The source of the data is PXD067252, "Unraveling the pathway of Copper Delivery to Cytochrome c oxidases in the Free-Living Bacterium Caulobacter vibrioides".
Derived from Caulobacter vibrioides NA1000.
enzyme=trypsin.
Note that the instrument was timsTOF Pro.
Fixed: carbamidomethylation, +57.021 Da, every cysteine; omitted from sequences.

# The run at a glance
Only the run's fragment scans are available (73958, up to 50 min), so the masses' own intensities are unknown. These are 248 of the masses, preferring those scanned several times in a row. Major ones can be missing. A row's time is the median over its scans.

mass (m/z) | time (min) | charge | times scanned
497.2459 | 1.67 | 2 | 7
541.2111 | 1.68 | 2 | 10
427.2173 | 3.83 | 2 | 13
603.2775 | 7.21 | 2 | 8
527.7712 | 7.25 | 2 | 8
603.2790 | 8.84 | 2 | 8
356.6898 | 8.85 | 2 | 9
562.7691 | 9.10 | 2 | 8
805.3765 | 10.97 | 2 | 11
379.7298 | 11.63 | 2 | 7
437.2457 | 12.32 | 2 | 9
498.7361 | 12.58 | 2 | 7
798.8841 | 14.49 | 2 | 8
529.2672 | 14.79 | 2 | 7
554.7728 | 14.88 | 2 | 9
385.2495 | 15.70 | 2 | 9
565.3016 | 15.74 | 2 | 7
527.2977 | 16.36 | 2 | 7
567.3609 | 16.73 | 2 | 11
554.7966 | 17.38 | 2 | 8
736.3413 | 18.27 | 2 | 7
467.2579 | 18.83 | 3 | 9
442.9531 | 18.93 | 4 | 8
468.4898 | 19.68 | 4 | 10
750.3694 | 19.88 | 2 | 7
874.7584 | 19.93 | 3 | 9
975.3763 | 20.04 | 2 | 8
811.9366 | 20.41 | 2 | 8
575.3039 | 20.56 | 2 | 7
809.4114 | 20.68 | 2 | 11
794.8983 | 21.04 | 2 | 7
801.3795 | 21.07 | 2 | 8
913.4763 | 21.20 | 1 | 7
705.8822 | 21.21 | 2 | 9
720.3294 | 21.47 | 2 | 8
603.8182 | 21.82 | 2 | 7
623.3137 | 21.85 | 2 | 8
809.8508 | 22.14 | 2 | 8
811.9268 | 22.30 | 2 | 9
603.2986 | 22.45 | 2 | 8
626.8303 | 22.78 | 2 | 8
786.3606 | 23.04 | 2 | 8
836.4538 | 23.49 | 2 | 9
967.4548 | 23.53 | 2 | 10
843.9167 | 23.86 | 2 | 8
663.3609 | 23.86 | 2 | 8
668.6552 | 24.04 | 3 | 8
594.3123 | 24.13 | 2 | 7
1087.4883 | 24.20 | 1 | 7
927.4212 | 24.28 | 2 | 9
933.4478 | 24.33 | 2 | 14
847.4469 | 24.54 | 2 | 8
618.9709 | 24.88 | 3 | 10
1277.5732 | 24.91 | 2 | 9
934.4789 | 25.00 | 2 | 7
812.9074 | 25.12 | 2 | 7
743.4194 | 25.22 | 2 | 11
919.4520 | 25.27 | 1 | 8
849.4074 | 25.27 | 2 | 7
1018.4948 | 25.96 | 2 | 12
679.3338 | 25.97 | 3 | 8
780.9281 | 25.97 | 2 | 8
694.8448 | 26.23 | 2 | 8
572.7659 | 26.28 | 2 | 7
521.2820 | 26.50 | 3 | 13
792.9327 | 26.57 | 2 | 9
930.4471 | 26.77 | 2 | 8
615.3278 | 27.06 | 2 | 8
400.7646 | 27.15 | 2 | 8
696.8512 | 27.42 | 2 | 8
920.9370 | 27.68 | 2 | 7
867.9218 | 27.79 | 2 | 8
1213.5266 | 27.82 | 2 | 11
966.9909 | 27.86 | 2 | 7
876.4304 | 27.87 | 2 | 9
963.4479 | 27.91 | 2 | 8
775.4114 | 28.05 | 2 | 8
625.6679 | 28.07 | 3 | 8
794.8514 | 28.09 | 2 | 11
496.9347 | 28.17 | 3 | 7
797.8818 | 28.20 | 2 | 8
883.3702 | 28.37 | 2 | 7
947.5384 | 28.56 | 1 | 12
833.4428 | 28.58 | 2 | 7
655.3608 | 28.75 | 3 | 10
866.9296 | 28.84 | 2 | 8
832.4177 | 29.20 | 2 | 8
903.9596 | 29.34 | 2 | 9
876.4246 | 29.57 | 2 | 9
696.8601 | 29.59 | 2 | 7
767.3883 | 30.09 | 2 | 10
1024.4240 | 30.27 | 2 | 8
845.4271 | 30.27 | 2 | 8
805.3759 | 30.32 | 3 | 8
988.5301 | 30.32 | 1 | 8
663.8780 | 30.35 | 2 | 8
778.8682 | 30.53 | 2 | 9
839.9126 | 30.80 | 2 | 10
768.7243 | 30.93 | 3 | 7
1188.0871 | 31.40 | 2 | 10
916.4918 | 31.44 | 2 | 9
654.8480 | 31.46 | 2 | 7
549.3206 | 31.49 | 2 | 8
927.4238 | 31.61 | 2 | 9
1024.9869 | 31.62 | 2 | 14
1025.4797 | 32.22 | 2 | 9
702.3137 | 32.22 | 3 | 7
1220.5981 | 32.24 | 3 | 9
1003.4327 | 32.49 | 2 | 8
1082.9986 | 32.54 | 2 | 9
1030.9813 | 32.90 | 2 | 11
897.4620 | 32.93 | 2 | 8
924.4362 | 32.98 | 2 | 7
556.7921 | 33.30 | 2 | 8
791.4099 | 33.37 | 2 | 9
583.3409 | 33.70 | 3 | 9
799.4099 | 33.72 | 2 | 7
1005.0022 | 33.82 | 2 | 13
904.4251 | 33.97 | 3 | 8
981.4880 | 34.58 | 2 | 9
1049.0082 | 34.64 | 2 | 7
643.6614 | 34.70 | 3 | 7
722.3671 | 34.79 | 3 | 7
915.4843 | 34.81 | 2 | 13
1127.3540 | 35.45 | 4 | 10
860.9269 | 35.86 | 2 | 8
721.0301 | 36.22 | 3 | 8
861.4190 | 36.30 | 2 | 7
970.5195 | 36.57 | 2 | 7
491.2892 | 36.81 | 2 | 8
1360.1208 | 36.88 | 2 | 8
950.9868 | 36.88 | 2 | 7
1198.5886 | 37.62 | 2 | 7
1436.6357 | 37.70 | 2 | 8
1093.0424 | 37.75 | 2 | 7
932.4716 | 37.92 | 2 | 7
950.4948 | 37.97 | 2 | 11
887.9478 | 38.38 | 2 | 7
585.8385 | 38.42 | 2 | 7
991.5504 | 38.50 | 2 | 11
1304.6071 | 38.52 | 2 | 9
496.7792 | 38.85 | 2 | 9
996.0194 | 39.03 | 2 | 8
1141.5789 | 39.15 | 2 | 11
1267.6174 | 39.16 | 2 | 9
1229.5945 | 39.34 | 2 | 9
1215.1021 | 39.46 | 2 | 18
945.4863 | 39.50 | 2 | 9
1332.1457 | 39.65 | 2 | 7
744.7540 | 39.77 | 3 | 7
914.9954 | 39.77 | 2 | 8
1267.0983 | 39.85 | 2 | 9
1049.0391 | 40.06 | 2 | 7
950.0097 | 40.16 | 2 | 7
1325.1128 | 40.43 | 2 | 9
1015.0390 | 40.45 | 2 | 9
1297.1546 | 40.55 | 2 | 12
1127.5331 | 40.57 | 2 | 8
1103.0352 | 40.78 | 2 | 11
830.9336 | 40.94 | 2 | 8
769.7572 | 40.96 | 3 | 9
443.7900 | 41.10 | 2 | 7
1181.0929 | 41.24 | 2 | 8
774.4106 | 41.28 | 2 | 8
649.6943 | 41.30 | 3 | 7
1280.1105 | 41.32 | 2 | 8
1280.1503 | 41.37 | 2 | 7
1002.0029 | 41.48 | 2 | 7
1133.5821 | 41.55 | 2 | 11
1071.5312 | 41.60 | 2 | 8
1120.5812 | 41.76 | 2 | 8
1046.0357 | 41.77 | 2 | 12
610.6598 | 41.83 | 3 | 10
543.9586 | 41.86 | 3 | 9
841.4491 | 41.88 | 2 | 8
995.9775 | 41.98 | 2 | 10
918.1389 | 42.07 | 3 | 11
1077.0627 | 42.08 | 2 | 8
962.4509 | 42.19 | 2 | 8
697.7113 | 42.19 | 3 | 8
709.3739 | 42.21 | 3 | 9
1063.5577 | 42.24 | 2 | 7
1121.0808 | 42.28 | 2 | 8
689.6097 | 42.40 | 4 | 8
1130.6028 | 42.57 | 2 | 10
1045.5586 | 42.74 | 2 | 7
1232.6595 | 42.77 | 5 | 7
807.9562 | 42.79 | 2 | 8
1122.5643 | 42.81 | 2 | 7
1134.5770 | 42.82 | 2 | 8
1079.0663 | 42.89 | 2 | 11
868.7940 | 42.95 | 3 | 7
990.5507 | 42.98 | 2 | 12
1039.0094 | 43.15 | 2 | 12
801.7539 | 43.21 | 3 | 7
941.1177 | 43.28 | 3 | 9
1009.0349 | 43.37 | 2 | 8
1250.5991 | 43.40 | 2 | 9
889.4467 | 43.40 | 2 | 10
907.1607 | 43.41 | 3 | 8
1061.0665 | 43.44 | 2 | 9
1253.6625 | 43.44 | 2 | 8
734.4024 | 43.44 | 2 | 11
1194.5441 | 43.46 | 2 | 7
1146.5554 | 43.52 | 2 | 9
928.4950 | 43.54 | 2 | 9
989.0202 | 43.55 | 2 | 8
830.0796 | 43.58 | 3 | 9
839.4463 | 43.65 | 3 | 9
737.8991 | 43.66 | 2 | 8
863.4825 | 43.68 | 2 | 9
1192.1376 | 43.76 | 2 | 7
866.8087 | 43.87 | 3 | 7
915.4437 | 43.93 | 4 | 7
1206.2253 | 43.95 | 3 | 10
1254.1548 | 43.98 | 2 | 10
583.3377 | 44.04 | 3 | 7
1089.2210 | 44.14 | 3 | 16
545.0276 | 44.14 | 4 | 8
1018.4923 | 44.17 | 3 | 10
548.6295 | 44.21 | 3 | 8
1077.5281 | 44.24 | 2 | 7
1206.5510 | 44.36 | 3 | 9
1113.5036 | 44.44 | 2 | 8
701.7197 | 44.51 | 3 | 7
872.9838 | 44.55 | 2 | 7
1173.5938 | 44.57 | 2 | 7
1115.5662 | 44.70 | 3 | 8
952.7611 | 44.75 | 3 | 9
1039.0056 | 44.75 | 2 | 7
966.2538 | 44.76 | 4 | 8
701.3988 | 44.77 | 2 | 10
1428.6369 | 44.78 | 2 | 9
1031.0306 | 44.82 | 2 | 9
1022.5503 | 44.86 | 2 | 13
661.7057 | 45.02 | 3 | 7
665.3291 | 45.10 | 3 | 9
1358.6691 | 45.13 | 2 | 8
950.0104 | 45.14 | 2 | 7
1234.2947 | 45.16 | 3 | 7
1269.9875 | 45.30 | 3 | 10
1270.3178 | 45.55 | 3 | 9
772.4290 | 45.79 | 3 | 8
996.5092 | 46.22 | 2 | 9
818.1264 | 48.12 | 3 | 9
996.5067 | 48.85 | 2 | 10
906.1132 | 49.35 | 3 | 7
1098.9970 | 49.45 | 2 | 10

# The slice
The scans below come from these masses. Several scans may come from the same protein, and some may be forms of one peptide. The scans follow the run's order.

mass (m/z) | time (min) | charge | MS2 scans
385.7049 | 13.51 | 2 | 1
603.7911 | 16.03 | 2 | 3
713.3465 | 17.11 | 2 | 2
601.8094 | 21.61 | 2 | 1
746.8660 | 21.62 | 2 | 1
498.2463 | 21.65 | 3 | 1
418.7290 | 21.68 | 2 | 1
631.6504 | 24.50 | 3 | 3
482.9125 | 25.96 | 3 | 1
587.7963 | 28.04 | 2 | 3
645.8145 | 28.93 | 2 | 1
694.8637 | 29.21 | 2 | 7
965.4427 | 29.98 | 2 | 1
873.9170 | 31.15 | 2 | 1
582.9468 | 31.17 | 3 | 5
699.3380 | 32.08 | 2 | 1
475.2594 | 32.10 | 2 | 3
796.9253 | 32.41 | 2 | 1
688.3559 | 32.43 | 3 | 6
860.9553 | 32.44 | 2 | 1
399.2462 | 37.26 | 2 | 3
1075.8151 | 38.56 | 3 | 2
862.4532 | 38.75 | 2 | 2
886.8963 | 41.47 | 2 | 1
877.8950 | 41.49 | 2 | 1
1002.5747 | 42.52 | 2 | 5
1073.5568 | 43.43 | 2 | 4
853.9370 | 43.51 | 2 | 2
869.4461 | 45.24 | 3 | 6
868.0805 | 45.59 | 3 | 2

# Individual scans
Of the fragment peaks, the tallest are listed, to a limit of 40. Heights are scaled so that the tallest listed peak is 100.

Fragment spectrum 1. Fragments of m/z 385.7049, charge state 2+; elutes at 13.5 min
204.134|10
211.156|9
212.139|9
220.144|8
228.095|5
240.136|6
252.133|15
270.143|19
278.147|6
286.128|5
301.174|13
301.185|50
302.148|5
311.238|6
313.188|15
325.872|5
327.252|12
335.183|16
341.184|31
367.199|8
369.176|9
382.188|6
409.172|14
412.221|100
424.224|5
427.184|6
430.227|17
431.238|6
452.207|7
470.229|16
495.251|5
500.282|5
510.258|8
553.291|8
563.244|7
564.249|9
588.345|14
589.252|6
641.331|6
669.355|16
Explained peaks: 204.134 y2; 228.095 b3; 301.185 y3; 313.188 a4; 335.183 y7(2+); 341.184 b4; 369.176 GS[-18.0106]IE internal; 412.221 y4-H2O; 430.227 y4; 452.207 b5-H2O; 470.229 b5; 669.355 y7
Hits:
#1 TGS[-18.0106]IEPGK [likely]
#2 T[-18.0106]GSIEPGK [long shot]
Same sequence; the site is what is uncertain.
Source protein: Imidazolonepropionase related amidohydrolase (CCNA_02050, A0A0H3C824), if the peptide is right

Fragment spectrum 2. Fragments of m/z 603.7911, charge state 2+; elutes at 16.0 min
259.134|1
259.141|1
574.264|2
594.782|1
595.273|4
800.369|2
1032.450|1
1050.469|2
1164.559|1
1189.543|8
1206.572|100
Explained peaks: 259.141 y2-NH3; 594.782 precursor-H2O(2+); 595.273 precursor-NH3(2+); 800.369 b7; 1032.450 b9; 1050.469 y9; 1206.572 precursor
Hits:
#1 RPEAMNTMTR [very likely]
Source protein: Delta 3,5-delta2,4-dienoyl-CoA isomerase (CCNA_00358, A0A0H3C541)

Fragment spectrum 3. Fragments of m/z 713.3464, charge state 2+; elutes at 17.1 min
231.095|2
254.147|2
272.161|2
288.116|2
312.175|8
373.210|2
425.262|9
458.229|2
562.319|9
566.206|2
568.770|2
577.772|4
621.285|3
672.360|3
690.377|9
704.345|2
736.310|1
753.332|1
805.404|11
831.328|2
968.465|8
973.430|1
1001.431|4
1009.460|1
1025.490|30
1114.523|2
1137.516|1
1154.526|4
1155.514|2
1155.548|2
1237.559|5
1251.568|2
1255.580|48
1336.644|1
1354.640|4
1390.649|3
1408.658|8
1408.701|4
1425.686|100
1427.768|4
Explained peaks: 231.095 TE internal; 254.147 b3-H2O; 272.161 b3; 288.116 TEG internal; 312.175 y2; 425.262 y3; 458.229 b5; 562.319 y4; 568.770 y9-H2O(2+); 577.772 y9(2+); 621.285 b6; 690.377 y5; 704.345 precursor-H2O(2+); 736.310 b7; 805.404 y6; 968.465 y7; 973.430 a9; 1001.431 b9; 1025.490 y8; 1114.523 b10; 1137.516 y9-NH3; 1154.526 y9; 1237.559 y10-H2O; 1251.568 b11; 1255.580 y10; 1336.644 y11-H2O; 1354.640 y11; 1425.686 precursor
Hits:
#1 AVTEGYDQHLHR [near certain]
Source protein: Aminotransferase class I family protein (CCNA_02244, A0A0H3C9C3)

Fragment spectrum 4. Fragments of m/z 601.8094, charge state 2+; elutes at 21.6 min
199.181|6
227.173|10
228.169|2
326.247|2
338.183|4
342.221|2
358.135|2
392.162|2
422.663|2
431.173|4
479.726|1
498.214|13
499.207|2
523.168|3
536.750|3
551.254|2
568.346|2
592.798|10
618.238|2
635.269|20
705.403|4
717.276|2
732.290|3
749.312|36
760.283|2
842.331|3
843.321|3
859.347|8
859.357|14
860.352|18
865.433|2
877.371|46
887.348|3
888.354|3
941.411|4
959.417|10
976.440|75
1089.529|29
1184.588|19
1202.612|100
Explained peaks: 199.181 a2; 227.173 b2; 326.247 b3; 338.183 y2; 498.214 y3; 536.750 y8-NH3(2+); 568.346 b5; 592.798 precursor-H2O(2+); 618.238 y4-NH3; 635.269 y4; 705.403 b6; 732.290 y5-NH3; 749.312 y5; 860.352 y6-NH3; 865.433 b7; 877.371 y6; 959.417 y7-NH3; 976.440 y7; 1089.529 y8; 1202.612 precursor
Hits:
#1 ILVQNHCYR [near certain]
Source protein: Imidazolonepropionase related amidohydrolase (CCNA_02050, A0A0H3C824)

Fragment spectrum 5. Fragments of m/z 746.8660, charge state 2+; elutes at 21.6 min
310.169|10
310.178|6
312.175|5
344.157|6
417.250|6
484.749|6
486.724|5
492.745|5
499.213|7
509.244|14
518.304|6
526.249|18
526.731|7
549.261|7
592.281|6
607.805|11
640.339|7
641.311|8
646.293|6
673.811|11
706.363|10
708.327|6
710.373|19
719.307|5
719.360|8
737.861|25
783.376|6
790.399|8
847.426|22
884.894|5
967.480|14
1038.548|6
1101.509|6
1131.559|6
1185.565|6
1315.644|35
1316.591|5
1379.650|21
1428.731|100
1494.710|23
Explained peaks: 310.178 y2; 344.157 b3-H2O; 492.745 y8(2+); 509.244 b4; 526.249 y4; 592.281 b10(2+); 646.293 b5; 673.811 b11(2+); 710.373 y6; 719.360 b6-CH4SO; 737.861 precursor-H2O(2+); 790.399 b7-CH4SO; 847.426 y7; 967.480 b8; 1131.559 y9; 1315.644 y11-CH4SO; 1379.650 y11
Hits:
#1 ITM[+15.9949]FHHAIESYK [near certain]
Source protein: Imidazolonepropionase related amidohydrolase (CCNA_02050, A0A0H3C824)

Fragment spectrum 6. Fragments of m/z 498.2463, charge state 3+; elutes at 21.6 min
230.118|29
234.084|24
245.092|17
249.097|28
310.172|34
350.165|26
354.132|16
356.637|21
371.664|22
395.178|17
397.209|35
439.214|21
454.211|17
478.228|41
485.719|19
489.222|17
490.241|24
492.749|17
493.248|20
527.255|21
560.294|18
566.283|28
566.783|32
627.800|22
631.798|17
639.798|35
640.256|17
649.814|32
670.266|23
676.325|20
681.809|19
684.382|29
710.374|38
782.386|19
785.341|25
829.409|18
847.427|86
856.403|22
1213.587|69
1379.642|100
The same neutral mass as scan 5, in a different charge state and at about the same time. Shared peaks include that scan's y2, y6, y7, y8(2+) and y11.
Explained peaks: 310.172 y2; 397.209 y3; 492.749 y8(2+); 493.248 y8(2+) iso1; 566.283 y9(2+); 566.783 y9(2+) iso1; 639.798 y10(2+); 681.809 y11-NH3(2+); 710.374 y6; 829.409 y7-H2O; 847.427 y7; 1379.642 y11
Hits:
#1 ITM[+15.9949]FHHAIESYK [near certain]
Source protein: Imidazolonepropionase related amidohydrolase (CCNA_02050, A0A0H3C824)

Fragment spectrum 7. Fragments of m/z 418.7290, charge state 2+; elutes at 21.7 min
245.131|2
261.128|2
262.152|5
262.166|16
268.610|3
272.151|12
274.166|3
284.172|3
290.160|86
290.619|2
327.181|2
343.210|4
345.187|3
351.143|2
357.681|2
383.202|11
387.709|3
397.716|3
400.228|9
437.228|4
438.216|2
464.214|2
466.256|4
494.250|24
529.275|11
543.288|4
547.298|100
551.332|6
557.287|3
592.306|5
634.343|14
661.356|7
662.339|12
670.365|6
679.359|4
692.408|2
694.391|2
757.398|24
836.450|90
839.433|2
Explained peaks: 383.202 b3; 437.228 y4-NH3; 634.343 a6; 662.339 b6; 836.450 precursor
Hits:
#1 RPEHAAR [likely]
Source protein: Uncharacterized protein (CA606_18510, A0A290MW94), if the peptide is right

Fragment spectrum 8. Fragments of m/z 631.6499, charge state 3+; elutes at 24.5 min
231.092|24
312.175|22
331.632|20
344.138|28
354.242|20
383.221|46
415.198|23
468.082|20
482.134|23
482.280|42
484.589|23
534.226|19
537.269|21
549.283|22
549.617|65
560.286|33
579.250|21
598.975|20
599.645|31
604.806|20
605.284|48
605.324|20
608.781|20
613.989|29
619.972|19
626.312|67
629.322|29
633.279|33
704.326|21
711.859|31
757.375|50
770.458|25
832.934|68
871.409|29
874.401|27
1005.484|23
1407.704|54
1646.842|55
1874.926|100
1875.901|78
Explained peaks: 312.175 y2; 383.221 y3; 482.280 y4; 560.286 b11-NH3(2+); 629.322 y5; 704.326 b7-NH3; 757.375 y6; 871.409 y7; 1005.484 b10-NH3
Hits:
#1 QGADLHVSTINQM[+15.9949]VAHR [very likely]
Source protein: Aminotransferase class I family protein (CCNA_02244, A0A0H3C9C3)

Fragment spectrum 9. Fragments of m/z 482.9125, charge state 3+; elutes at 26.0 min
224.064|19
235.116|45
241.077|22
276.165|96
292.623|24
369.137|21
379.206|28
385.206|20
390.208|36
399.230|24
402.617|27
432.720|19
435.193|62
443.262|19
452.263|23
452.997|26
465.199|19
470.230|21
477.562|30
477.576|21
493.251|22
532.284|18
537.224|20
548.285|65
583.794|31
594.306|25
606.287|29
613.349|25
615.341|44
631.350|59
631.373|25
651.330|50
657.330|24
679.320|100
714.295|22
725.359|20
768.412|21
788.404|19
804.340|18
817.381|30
Explained peaks: 276.165 y2; 379.206 HQI internal; 390.208 y3; 435.193 b3; 493.251 HQIN internal; 548.285 b4; 613.349 y5-H2O; 631.350 y5; 651.330 a5; 679.320 b5; 768.412 y6
Hits:
#1 RYDLMHQINTR [near certain]
Source protein: Short chain dehydrogenase (CCNA_00405, A0A0H3C4I2)

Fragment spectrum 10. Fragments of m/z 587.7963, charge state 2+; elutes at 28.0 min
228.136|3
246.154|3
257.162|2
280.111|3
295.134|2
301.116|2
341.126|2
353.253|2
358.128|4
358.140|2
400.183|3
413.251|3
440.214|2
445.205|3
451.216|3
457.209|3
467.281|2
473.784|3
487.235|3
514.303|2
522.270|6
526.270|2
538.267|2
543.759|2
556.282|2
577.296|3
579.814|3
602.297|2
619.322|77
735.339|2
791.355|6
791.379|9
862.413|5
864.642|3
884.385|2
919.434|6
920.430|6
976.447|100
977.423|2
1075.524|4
Explained peaks: no ion series assigned
Hits: no confident match

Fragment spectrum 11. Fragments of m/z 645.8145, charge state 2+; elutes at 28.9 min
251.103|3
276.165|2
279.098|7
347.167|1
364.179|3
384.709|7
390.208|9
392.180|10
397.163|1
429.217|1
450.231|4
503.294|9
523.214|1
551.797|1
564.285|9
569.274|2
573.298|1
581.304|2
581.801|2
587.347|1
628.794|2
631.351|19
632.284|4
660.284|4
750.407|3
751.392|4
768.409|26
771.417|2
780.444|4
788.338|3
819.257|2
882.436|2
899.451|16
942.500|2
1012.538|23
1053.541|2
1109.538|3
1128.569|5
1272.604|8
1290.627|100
Relative to scan 9, the neutral mass is about 156.10 Da lighter. Shared peaks include scan 9's y2, y3, y5 and y6. Shifted by that mass: scan 9's b3 to 279.098 (b2 here), b4 to 392.180 (b3 here).
Explained peaks: 251.103 a2; 276.165 y2; 279.098 b2; 384.709 y6(2+); 390.208 y3; 392.180 b3; 397.163 MHQ internal; 450.231 y7(2+); 503.294 y4; 564.285 y9(2+); 631.351 y5; 632.284 a5; 660.284 b5; 768.409 y6; 788.338 b6; 899.451 y7; 1012.538 y8; 1290.627 precursor
Hits:
#1 YDLMHQINTR [near certain]
Source protein: Short chain dehydrogenase (CCNA_00405, A0A0H3C4I2)

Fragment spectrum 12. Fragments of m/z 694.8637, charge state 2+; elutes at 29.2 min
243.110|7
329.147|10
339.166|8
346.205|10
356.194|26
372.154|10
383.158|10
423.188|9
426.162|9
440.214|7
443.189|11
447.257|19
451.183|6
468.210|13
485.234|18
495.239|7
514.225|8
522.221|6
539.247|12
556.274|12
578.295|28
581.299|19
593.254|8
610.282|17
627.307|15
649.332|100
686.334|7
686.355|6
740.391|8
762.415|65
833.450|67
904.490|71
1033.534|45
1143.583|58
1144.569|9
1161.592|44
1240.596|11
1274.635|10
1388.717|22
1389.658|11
Explained peaks: 243.110 NQ internal; 329.147 QEA internal; 339.166 b3-NH3; 346.205 y4; 356.194 b3; 372.154 NQE internal; 443.189 NQEA internal; 447.257 y5; 468.210 b4-NH3; 485.234 b4; 539.247 b5-NH3; 556.274 b5; 578.295 y6; 581.299 y12(2+); 610.282 b6-NH3; 627.307 b6; 649.332 y7; 686.355 precursor-NH3(2+); 740.391 b7; 762.415 y8; 833.450 y9; 904.490 y10; 1033.534 y11; 1143.583 y12-H2O; 1144.569 y12-NH3; 1161.592 y12; 1388.717 precursor
Hits:
#1 LNQEAAIAMTAGAK [near certain]
Source protein: Imidazolonepropionase related amidohydrolase (CCNA_02050, A0A0H3C824)

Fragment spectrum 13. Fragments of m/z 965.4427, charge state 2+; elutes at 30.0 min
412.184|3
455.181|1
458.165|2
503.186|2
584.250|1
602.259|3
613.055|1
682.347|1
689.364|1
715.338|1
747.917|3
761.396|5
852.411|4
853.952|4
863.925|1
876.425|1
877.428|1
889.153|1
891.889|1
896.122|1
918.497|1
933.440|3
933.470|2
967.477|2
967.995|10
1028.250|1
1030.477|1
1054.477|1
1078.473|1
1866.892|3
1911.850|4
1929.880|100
Explained peaks: 503.186 b5; 584.250 b6-H2O; 602.259 b6; 715.338 b7; 761.396 y6; 852.411 b8; 876.425 y7; 933.440 precursor-CH4SO(2+); 1054.477 b10; 1078.473 y9; 1929.880 precursor
Hits:
#1 N[+0.9840]GACVVIHSDDPIM[+15.9949]TQR [very likely]
Source protein: Imidazolonepropionase related amidohydrolase (CCNA_02050, A0A0H3C824)

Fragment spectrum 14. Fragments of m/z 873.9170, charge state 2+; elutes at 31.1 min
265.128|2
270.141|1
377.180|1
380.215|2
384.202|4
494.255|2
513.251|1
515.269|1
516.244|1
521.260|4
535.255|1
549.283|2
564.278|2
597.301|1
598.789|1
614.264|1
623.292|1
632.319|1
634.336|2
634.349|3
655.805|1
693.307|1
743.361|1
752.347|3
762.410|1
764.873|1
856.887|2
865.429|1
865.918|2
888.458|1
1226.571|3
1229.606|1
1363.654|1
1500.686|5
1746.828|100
Explained peaks: 384.202 b3; 521.260 b4; 535.255 y4; 634.349 b5; 743.361 b12(2+); 762.410 b6; 1226.571 y10; 1363.654 y11; 1500.686 y12; 1746.828 precursor
Hits:
#1 FVHHLQDTFSCLDK [very likely]
Source protein: Delta 3,5-delta2,4-dienoyl-CoA isomerase (CCNA_00358, A0A0H3C541)

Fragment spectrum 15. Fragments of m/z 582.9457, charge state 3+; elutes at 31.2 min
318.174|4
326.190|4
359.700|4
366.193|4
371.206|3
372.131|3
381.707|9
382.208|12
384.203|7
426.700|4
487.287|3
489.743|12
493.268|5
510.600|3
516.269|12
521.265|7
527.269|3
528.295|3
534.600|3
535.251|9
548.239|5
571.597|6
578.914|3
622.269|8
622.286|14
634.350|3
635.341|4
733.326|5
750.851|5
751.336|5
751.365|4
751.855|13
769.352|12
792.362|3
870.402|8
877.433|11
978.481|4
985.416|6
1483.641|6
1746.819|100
The same neutral mass as scan 14, in a different charge state and at about the same time. Recurring here: scan 14's b3, b4, b5 and y4.
Explained peaks: 366.193 b3-H2O; 381.707 b6(2+); 384.203 b3; 426.700 y7-H2O(2+); 489.743 b8(2+); 493.268 a4; 516.269 HHLQ internal; 521.265 b4; 535.251 y4; 548.239 y9-H2O(2+); 622.286 y5; 634.350 b5; 750.851 y12(2+); 751.336 y6-H2O; 769.352 y6; 792.362 b13-NH3(2+); 870.402 y7; 877.433 b7; 978.481 b8; 1746.819 precursor
Hits:
#1 FVHHLQDTFSCLDK [near certain]
Source protein: Delta 3,5-delta2,4-dienoyl-CoA isomerase (CCNA_00358, A0A0H3C541)

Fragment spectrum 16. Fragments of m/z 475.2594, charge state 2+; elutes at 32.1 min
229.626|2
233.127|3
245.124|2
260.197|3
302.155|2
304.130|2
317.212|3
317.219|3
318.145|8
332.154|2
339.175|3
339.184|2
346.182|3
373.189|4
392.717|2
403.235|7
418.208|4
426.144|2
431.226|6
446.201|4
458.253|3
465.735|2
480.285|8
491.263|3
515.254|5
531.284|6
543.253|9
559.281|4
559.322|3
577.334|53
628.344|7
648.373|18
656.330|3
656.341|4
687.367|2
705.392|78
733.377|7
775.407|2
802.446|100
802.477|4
Explained peaks: 260.197 y2; 317.219 y3; 318.145 PYG internal; 373.189 b4; 480.285 y4; 543.253 PGAPYG internal; 577.334 y5; 648.373 y6; 705.392 y7; 802.446 y8
Hits:
#1 FPGAPYGLK [near certain]
Source protein: Imidazolonepropionase related amidohydrolase (CCNA_02050, A0A0H3C824)

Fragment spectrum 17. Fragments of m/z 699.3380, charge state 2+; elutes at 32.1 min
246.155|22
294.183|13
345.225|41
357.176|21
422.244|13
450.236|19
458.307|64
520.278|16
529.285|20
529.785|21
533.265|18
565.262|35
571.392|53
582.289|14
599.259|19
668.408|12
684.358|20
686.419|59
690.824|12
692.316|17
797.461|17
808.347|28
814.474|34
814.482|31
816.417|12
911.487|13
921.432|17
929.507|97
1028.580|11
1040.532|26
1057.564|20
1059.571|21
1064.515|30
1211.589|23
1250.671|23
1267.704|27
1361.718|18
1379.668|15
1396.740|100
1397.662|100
Explained peaks: 450.236 y4; 690.824 precursor-NH3(2+); 1064.515 y10; 1211.589 y11; 1397.662 precursor
Hits:
#1 WFGSHVAYTMAK [very likely]
Source protein: Short chain dehydrogenase (CCNA_00405, A0A0H3C4I2)
Likely also present: EPIQDQDIIVAR/2 at m/z 698.88, with 246.155 y2; 345.225 y3; 458.307 y4; 571.392 y5; 686.419 y6; 814.482 y7; 929.507 y8; 1057.564 y9; 1267.704 y11

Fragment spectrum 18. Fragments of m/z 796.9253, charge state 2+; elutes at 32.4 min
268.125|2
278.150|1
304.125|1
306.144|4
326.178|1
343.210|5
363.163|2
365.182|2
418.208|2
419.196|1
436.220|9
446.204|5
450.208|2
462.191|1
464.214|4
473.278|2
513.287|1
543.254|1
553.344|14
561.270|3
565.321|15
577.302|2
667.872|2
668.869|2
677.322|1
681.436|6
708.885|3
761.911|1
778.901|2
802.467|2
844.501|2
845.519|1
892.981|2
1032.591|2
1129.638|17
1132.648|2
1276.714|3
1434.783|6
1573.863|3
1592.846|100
Explained peaks: 306.144 TGF internal; 326.178 y3-NH3; 343.210 y3; 436.220 a5; 446.204 b5-H2O; 464.214 b5; 473.278 y8(2+); 543.254 b6-H2O; 553.344 y5; 561.270 b6; 565.321 y10(2+); 577.302 PSTYK internal; 681.436 y6; 708.885 y13-H2O(2+); 844.501 y7; 1032.591 y9; 1129.638 y10; 1276.714 y11; 1434.783 y13; 1592.846 precursor
Hits:
#1 ASTGFPSTYKPLPAR [near certain]
Source protein: Imidazolonepropionase related amidohydrolase (CCNA_02050, A0A0H3C824)

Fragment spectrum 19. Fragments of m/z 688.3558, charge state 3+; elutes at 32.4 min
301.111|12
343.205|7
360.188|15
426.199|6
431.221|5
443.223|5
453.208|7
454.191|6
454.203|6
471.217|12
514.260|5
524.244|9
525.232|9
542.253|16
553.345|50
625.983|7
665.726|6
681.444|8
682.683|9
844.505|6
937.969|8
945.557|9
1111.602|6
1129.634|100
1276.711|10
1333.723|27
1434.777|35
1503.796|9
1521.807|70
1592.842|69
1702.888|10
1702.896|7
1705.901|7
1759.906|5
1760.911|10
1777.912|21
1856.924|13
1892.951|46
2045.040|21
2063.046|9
Against scan 18, this peptide measures about 470.21 Da heavier. Shared peaks include scan 18's y3, y5, y6, y7, y10, y11 and y13.
Explained peaks: 301.111 DGQ internal; 343.205 y3; 443.223 a5; 453.208 b5-H2O; 454.191 b5-NH3; 471.217 b5; 514.260 a6; 524.244 b6-H2O; 525.232 b6-NH3; 542.253 b6; 553.345 y5; 681.444 y6; 682.683 precursor-NH3(3+); 844.505 y7; 937.969 y18-H2O(2+); 945.557 y8; 1129.634 y10; 1276.711 y11; 1333.723 y12; 1434.777 y13; 1503.796 y14-H2O; 1521.807 y14; 1592.842 y15; 1702.888 y16-H2O; 1759.906 y17-H2O; 1760.911 y17-NH3; 1777.912 y17; 1892.951 y18; 2063.046 precursor
Hits:
#1 GLDGQASTGFPSTYKPLPAR [near certain]
Source protein: Imidazolonepropionase related amidohydrolase (CCNA_02050, A0A0H3C824)

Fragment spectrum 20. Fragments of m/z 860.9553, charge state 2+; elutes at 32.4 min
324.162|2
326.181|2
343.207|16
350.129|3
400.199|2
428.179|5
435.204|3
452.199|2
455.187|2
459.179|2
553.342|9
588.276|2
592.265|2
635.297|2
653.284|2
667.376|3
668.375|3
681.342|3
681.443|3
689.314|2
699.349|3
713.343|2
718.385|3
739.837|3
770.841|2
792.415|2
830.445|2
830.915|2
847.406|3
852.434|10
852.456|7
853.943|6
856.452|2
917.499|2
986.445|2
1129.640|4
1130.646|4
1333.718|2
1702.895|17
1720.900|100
Against scan 18, the neutral mass is about 128.06 Da heavier. Recurring here: that scan's y3, y5, y6 and y10. Shifted by that mass: scan 18's b5 to 592.265 (b6 here), b6 to 689.314 (b7 here).
Explained peaks: 326.181 y3-NH3; 343.207 y3; 428.179 b5-NH3; 553.342 y5; 592.265 b6; 667.376 y12(2+); 681.342 b13-NH3(2+); 681.443 y6; 689.314 b7; 852.434 precursor-NH3(2+); 1129.640 y10; 1130.646 y10 iso1; 1333.718 y12; 1720.900 precursor
Hits:
#1 QASTGFPSTYKPLPAR [very likely]
Source protein: Imidazolonepropionase related amidohydrolase (CCNA_02050, A0A0H3C824)

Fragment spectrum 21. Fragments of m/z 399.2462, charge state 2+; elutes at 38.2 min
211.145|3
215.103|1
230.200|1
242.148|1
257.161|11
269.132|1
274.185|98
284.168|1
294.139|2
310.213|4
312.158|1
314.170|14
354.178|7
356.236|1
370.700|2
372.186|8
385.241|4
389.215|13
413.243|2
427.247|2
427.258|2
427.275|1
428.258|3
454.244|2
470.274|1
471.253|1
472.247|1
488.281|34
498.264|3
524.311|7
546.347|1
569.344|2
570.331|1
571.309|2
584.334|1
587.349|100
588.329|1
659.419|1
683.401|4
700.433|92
Explained peaks: 211.145 b2; 215.103 VD internal; 257.161 y2-NH3; 274.185 y2; 310.213 b3; 314.170 VVD internal; 372.186 y3-NH3; 389.215 y3; 427.258 LVVD internal; 470.274 y4-H2O; 471.253 y4-NH3; 488.281 y4; 524.311 b5; 569.344 y5-H2O; 570.331 y5-NH3; 587.349 y5; 683.401 y6-NH3; 700.433 y6
Hits:
#1 PLVVDVR [near certain]
Source protein: Short chain dehydrogenase (CCNA_00405, A0A0H3C4I2)

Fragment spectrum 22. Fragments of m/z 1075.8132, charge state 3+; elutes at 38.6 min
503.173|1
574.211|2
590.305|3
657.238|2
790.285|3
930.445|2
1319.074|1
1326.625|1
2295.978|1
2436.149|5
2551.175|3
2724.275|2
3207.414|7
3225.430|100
Explained peaks: 503.173 b5; 574.211 b6; 590.305 y5; 790.285 b8; 930.445 y8; 1326.625 y23(2+); 2295.978 b21; 2436.149 y21; 2551.175 y22; 3225.430 precursor
Hits:
#1 SDGNEATDPNTAQVWAEHSVWPQDPGFNR [toss-up]
Source protein: Imidazolonepropionase related amidohydrolase (CCNA_02050, A0A0H3C824), if the peptide is right

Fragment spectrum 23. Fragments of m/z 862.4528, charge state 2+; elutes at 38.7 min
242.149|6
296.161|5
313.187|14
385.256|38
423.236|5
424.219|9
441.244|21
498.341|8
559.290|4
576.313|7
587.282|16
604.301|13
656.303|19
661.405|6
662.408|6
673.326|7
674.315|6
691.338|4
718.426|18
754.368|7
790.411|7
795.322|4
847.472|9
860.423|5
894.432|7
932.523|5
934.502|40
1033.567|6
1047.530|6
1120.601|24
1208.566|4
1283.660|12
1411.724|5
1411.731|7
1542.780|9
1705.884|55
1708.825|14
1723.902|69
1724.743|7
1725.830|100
Explained peaks: 242.149 LQ internal; 296.161 b3-NH3; 313.187 b3; 385.256 y3; 423.236 b4-H2O; 424.219 b4-NH3; 441.244 b4; 498.341 y4; 587.282 b5-NH3; 661.405 y5; 673.326 b6-H2O; 674.315 b6-NH3; 691.338 b6; 718.426 y6; 790.411 b7; 847.472 y7; 860.423 b8-NH3; 934.502 y8; 1033.567 y9; 1120.601 y10; 1208.566 b11-H2O; 1283.660 y11; 1411.724 y12; 1723.902 precursor
Hits:
#1 QALQYSVSEGYLPLR [near certain]
Source protein: Aminotransferase class I family protein (CCNA_02244, A0A0H3C9C3)

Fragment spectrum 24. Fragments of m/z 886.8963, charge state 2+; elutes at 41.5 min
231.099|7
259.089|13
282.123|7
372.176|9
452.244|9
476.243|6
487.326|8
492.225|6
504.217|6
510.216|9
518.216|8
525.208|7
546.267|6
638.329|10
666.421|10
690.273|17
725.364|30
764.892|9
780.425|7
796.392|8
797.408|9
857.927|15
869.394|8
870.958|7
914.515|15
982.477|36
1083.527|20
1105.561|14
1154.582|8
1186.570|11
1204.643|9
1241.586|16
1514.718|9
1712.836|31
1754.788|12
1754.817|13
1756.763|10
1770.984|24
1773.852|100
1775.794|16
Explained peaks: 231.099 a2; 259.089 b2; 372.176 b3; 452.244 y4; 492.225 WTGF internal; 638.329 y5; 690.273 b6; 725.364 y6; 796.392 y7; 982.477 y8; 1083.527 y9; 1154.582 y10; 1241.586 y11; 1514.718 y13
Hits:
#1 EEICSATWASWTGFK [near certain]
Source protein: Imidazolonepropionase related amidohydrolase (CCNA_02050, A0A0H3C824)

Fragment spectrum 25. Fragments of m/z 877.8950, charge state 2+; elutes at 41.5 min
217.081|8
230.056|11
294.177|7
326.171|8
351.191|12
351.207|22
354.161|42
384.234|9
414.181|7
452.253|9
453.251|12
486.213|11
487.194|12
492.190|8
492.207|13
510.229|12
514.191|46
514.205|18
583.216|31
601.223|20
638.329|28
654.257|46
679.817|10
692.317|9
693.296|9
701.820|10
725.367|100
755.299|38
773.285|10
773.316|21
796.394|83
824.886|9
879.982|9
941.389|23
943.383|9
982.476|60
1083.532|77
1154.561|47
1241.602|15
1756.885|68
Against scan 24, this peptide measures about 18.00 Da lighter. The peaks in common include scan 24's y4, y5, y6, y7, y8, y9, y10 and y11.
Explained peaks: 294.177 y2; 326.171 a3; 351.207 y3; 354.161 b3; 452.253 y4; 514.191 b4; 583.216 b5-H2O; 601.223 b5; 638.329 y5; 654.257 b6-H2O; 692.317 y12-H2O(2+); 725.367 y6; 755.299 b7-H2O; 773.316 b7; 796.394 y7; 941.389 b8-H2O; 982.476 y8; 1083.532 y9; 1154.561 y10; 1241.602 y11
Hits:
#1 [-18.0106]-EEICSATWASWTGFK [likely]
Source protein: Imidazolonepropionase related amidohydrolase (CCNA_02050, A0A0H3C824), if the peptide is right

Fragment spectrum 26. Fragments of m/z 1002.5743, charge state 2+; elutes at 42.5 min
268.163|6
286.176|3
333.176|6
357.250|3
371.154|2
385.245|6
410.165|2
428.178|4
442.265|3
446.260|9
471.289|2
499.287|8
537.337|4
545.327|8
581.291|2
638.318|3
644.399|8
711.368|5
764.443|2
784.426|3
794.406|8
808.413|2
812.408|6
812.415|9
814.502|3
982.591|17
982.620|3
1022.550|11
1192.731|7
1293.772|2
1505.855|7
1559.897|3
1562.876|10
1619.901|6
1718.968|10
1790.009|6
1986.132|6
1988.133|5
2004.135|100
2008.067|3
Explained peaks: 268.163 b3-H2O; 286.176 b3; 333.176 y3; 357.250 a4; 371.154 GPDT internal; 385.245 b4; 442.265 b5; 446.260 y4; 471.289 a6; 499.287 b6; 537.337 PAGIVV internal; 545.327 y5; 644.399 y6; 711.368 b8; 794.406 b9-H2O; 812.415 b9; 814.502 y8; 982.591 y10; 1022.550 b11; 1192.731 y12; 1293.772 y13; 1505.855 y15; 1562.876 y16; 1619.901 y17; 1718.968 y18; 1790.009 y19; 2004.135 precursor
Hits:
#1 ITAVGGPDTPIPAGIVVIDAK [near certain]
Source protein: Imidazolonepropionase related amidohydrolase (CCNA_02050, A0A0H3C824)

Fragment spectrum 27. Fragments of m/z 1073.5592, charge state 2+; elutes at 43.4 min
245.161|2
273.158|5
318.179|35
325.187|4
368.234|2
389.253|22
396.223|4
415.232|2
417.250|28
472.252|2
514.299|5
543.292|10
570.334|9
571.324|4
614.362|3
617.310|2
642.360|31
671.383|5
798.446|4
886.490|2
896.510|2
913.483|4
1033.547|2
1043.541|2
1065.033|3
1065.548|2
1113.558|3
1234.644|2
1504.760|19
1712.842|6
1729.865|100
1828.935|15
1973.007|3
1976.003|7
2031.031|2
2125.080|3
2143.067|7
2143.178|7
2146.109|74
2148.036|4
Explained peaks: 318.179 b3; 325.187 VPGA internal; 389.253 a4; 396.223 PNAI internal; 415.232 AFVP internal; 417.250 b4; 514.299 b5; 570.334 y5; 571.324 b6; 614.362 a7; 617.310 PGAPFF internal; 642.360 b7; 671.383 y6; 886.490 b9; 913.483 y8; 1033.547 b10; 1065.033 precursor-NH3(2+); 1113.558 y10; 1504.760 y13; 1712.842 y16-NH3; 1729.865 y16; 1828.935 y17; 1976.003 y18; 2146.109 precursor
Hits:
#1 VAFVPGAPFFAENQTPNAIR [near certain]
Source protein: Aminotransferase class I family protein (CCNA_02244, A0A0H3C9C3)

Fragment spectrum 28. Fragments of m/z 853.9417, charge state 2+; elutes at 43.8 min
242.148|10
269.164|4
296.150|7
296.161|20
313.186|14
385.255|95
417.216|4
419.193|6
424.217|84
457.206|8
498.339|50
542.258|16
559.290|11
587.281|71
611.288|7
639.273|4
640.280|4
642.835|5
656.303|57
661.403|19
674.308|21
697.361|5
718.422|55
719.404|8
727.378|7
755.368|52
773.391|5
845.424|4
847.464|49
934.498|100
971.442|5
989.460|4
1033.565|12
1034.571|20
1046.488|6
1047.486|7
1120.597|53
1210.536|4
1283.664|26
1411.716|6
Against scan 23, this peptide measures about 17.02 Da lighter. The peaks in common include that scan's y5, y6, y7, y8, y9, y10, y11 and y12. Moved by the same mass: that scan's b3 to 296.161, b4 to 424.217, b6 to 674.308, b7 to 773.391.
Explained peaks: 242.148 LQ internal; 296.161 b3; 313.186 ALQ internal; 385.255 y3; 424.217 b4; 498.339 y4; 559.290 a5; 587.281 b5; 656.303 b6-H2O; 661.403 y5; 674.308 b6; 697.361 y12-H2O(2+); 718.422 y6; 755.368 b7-H2O; 773.391 b7; 845.424 precursor-NH3(2+); 847.464 y7; 934.498 y8; 971.442 b9-H2O; 989.460 b9; 1033.565 y9; 1046.488 b10; 1047.486 b10 iso1; 1120.597 y10; 1283.664 y11; 1411.716 y12
Hits:
#1 [-17.0265]-QALQYSVSEGYLPLR [near certain]
Source protein: Aminotransferase class I family protein (CCNA_02244, A0A0H3C9C3)

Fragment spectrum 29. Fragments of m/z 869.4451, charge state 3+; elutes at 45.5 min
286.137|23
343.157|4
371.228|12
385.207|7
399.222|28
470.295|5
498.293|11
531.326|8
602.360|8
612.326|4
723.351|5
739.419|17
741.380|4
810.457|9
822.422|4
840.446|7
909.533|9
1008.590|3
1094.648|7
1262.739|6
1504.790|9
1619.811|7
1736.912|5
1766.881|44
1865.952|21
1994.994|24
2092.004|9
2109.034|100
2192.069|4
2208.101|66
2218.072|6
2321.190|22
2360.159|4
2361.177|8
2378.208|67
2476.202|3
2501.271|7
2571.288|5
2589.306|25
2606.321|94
Explained peaks: 286.137 b3; 371.228 a4; 399.222 b4; 470.295 a5; 498.293 b5; 531.326 y5; 602.360 y6; 739.419 y7; 741.380 b7; 810.457 y8; 840.446 b8; 909.533 y9; 1008.590 y10; 1504.790 y14; 1619.811 y15; 1766.881 y16; 1865.952 y17; 1994.994 y18; 2092.004 y19-NH3; 2109.034 y19; 2208.101 y20; 2321.190 y21; 2361.177 b22; 2378.208 y22; 2606.321 precursor
Hits:
#1 DIGLVNEVFDTHEEVVAHALATAR [near certain]
Source protein: Delta 3,5-delta2,4-dienoyl-CoA isomerase (CCNA_00358, A0A0H3C541)

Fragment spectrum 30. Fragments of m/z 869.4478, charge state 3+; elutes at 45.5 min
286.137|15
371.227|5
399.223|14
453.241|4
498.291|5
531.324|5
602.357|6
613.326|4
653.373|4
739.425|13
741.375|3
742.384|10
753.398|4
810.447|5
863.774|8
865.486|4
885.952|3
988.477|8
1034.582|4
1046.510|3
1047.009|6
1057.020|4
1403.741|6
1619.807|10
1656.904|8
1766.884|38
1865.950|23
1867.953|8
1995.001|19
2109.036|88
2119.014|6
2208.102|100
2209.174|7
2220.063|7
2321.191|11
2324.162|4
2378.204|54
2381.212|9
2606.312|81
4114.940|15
Same precursor as scan 29 and at about the same time. Shared peaks include scan 29's y15, y16, y17, y18, y19, y20, y21 and y22.
Explained peaks: 286.137 b3; 371.227 a4; 399.223 b4; 498.291 b5; 531.324 y5; 602.357 y6; 739.425 y7; 741.375 b7; 810.447 y8; 863.774 precursor-NH3(3+); 1046.510 y19-NH3(2+); 1047.009 y19-NH3(2+) iso1; 1403.741 y13; 1619.807 y15; 1766.884 y16; 1865.950 y17; 1995.001 y18; 2109.036 y19; 2208.102 y20; 2321.191 y21; 2378.204 y22; 2606.312 precursor
Hits:
#1 DIGLVNEVFDTHEEVVAHALATAR [near certain]
Source protein: Delta 3,5-delta2,4-dienoyl-CoA isomerase (CCNA_00358, A0A0H3C541)

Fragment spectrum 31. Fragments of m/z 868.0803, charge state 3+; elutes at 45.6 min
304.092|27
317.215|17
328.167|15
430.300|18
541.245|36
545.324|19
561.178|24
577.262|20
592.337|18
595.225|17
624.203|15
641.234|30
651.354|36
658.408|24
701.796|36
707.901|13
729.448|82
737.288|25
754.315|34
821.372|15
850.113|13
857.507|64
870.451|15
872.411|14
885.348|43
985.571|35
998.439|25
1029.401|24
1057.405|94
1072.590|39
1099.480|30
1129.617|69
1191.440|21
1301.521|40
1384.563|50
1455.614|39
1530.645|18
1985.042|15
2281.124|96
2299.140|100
Explained peaks: 304.092 b3; 317.215 y3; 430.300 y4; 545.324 y5; 561.178 b5; 641.234 PCGPDN internal; 651.354 y13(2+); 658.408 y6; 707.901 y14(2+); 729.448 y7; 857.507 y8; 985.571 y9; 1057.405 b10; 1072.590 y10; 1129.617 y11; 1301.521 b12; 1384.563 b13-H2O; 1455.614 b14-H2O; 1530.645 b15; 1985.042 y19; 2281.124 y22-H2O; 2299.140 y22
Hits:
#1 DGMPCGPDNIMLTAGSQQALDLIGK [near certain]
Source protein: Aminotransferase class I family protein (CCNA_02244, A0A0H3C9C3)

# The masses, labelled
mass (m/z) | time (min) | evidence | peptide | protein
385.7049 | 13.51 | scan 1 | TGS[-18.0106]IEPGK (uncertain) | Imidazolonepropionase related amidohydrolase (A0A0H3C824), if the peptide is right
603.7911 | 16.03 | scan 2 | RPEAMNTMTR | Delta 3,5-delta2,4-dienoyl-CoA isomerase (A0A0H3C541)
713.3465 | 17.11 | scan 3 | AVTEGYDQHLHR | Aminotransferase class I family protein (A0A0H3C9C3)
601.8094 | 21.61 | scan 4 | ILVQNHCYR | Imidazolonepropionase related amidohydrolase (A0A0H3C824)
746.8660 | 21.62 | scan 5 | ITM[+15.9949]FHHAIESYK | Imidazolonepropionase related amidohydrolase (A0A0H3C824)
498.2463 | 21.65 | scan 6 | ITM[+15.9949]FHHAIESYK | Imidazolonepropionase related amidohydrolase (A0A0H3C824)
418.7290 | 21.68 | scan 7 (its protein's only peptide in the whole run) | RPEHAAR (uncertain) | Uncharacterized protein (A0A290MW94), if the peptide is right (rests on one peptide)
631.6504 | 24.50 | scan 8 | QGADLHVSTINQM[+15.9949]VAHR | Aminotransferase class I family protein (A0A0H3C9C3)
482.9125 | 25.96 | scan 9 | RYDLMHQINTR | Short chain dehydrogenase (A0A0H3C4I2)
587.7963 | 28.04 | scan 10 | not assigned | -
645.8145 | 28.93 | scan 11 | YDLMHQINTR | Short chain dehydrogenase (A0A0H3C4I2)
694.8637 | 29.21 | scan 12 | LNQEAAIAMTAGAK | Imidazolonepropionase related amidohydrolase (A0A0H3C824)
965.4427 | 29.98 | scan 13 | N[+0.9840]GACVVIHSDDPIM[+15.9949]TQR | Imidazolonepropionase related amidohydrolase (A0A0H3C824)
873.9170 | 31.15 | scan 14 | FVHHLQDTFSCLDK | Delta 3,5-delta2,4-dienoyl-CoA isomerase (A0A0H3C541)
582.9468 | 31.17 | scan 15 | FVHHLQDTFSCLDK | Delta 3,5-delta2,4-dienoyl-CoA isomerase (A0A0H3C541)
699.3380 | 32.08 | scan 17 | WFGSHVAYTMAK | Short chain dehydrogenase (A0A0H3C4I2)
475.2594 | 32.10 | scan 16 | FPGAPYGLK | Imidazolonepropionase related amidohydrolase (A0A0H3C824)
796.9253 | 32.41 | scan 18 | ASTGFPSTYKPLPAR | Imidazolonepropionase related amidohydrolase (A0A0H3C824)
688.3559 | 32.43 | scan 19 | GLDGQASTGFPSTYKPLPAR | Imidazolonepropionase related amidohydrolase (A0A0H3C824)
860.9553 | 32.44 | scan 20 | QASTGFPSTYKPLPAR | Imidazolonepropionase related amidohydrolase (A0A0H3C824)
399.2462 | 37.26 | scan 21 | PLVVDVR | Short chain dehydrogenase (A0A0H3C4I2)
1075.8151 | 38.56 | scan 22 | SDGNEATDPNTAQVWAEHSVWPQDPGFNR (uncertain) | Imidazolonepropionase related amidohydrolase (A0A0H3C824), if the peptide is right
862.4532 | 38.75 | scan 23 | QALQYSVSEGYLPLR | Aminotransferase class I family protein (A0A0H3C9C3)
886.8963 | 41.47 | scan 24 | EEICSATWASWTGFK | Imidazolonepropionase related amidohydrolase (A0A0H3C824)
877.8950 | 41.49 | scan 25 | [-18.0106]-EEICSATWASWTGFK (uncertain) | Imidazolonepropionase related amidohydrolase (A0A0H3C824), if the peptide is right
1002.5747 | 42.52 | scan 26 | ITAVGGPDTPIPAGIVVIDAK | Imidazolonepropionase related amidohydrolase (A0A0H3C824)
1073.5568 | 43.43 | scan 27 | VAFVPGAPFFAENQTPNAIR | Aminotransferase class I family protein (A0A0H3C9C3)
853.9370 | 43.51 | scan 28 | [-17.0265]-QALQYSVSEGYLPLR | Aminotransferase class I family protein (A0A0H3C9C3)
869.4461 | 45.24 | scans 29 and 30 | DIGLVNEVFDTHEEVVAHALATAR | Delta 3,5-delta2,4-dienoyl-CoA isomerase (A0A0H3C541)
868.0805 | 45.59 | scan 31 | DGMPCGPDNIMLTAGSQQALDLIGK | Aminotransferase class I family protein (A0A0H3C9C3)

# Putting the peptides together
- Scans 2, 14, 15, 29 and 30: 3 peptides of Delta 3,5-delta2,4-dienoyl-CoA isomerase (CCNA_00358, A0A0H3C541). These scans cover residues 27-36, 100-113 and 193-216 of its 286 residues.
- Scans 3, 8, 23, 27, 28 and 31: 5 peptides of Aminotransferase class I family protein (CCNA_02244, A0A0H3C9C3). These scans cover residues 85-99, 109-133, 292-320 and 378-397 of its 425 residues.
- Scans 4, 5, 6, 12, 13, 16, 18, 19, 20, 24 and 26: 10 peptides of Imidazolonepropionase related amidohydrolase (CCNA_02050, A0A0H3C824). These scans cover residues 50-69, 98-118, 212-220, 295-303, 321-332, 340-354 and 371-401 of its 489 residues. Scans 1, 22 and 25 may belong here too.
- Scans 9, 11, 17 and 21: 4 peptides of Short chain dehydrogenase (CCNA_00405, A0A0H3C4I2). These scans cover residues 65-71, 112-122 and 156-167 of its 285 residues.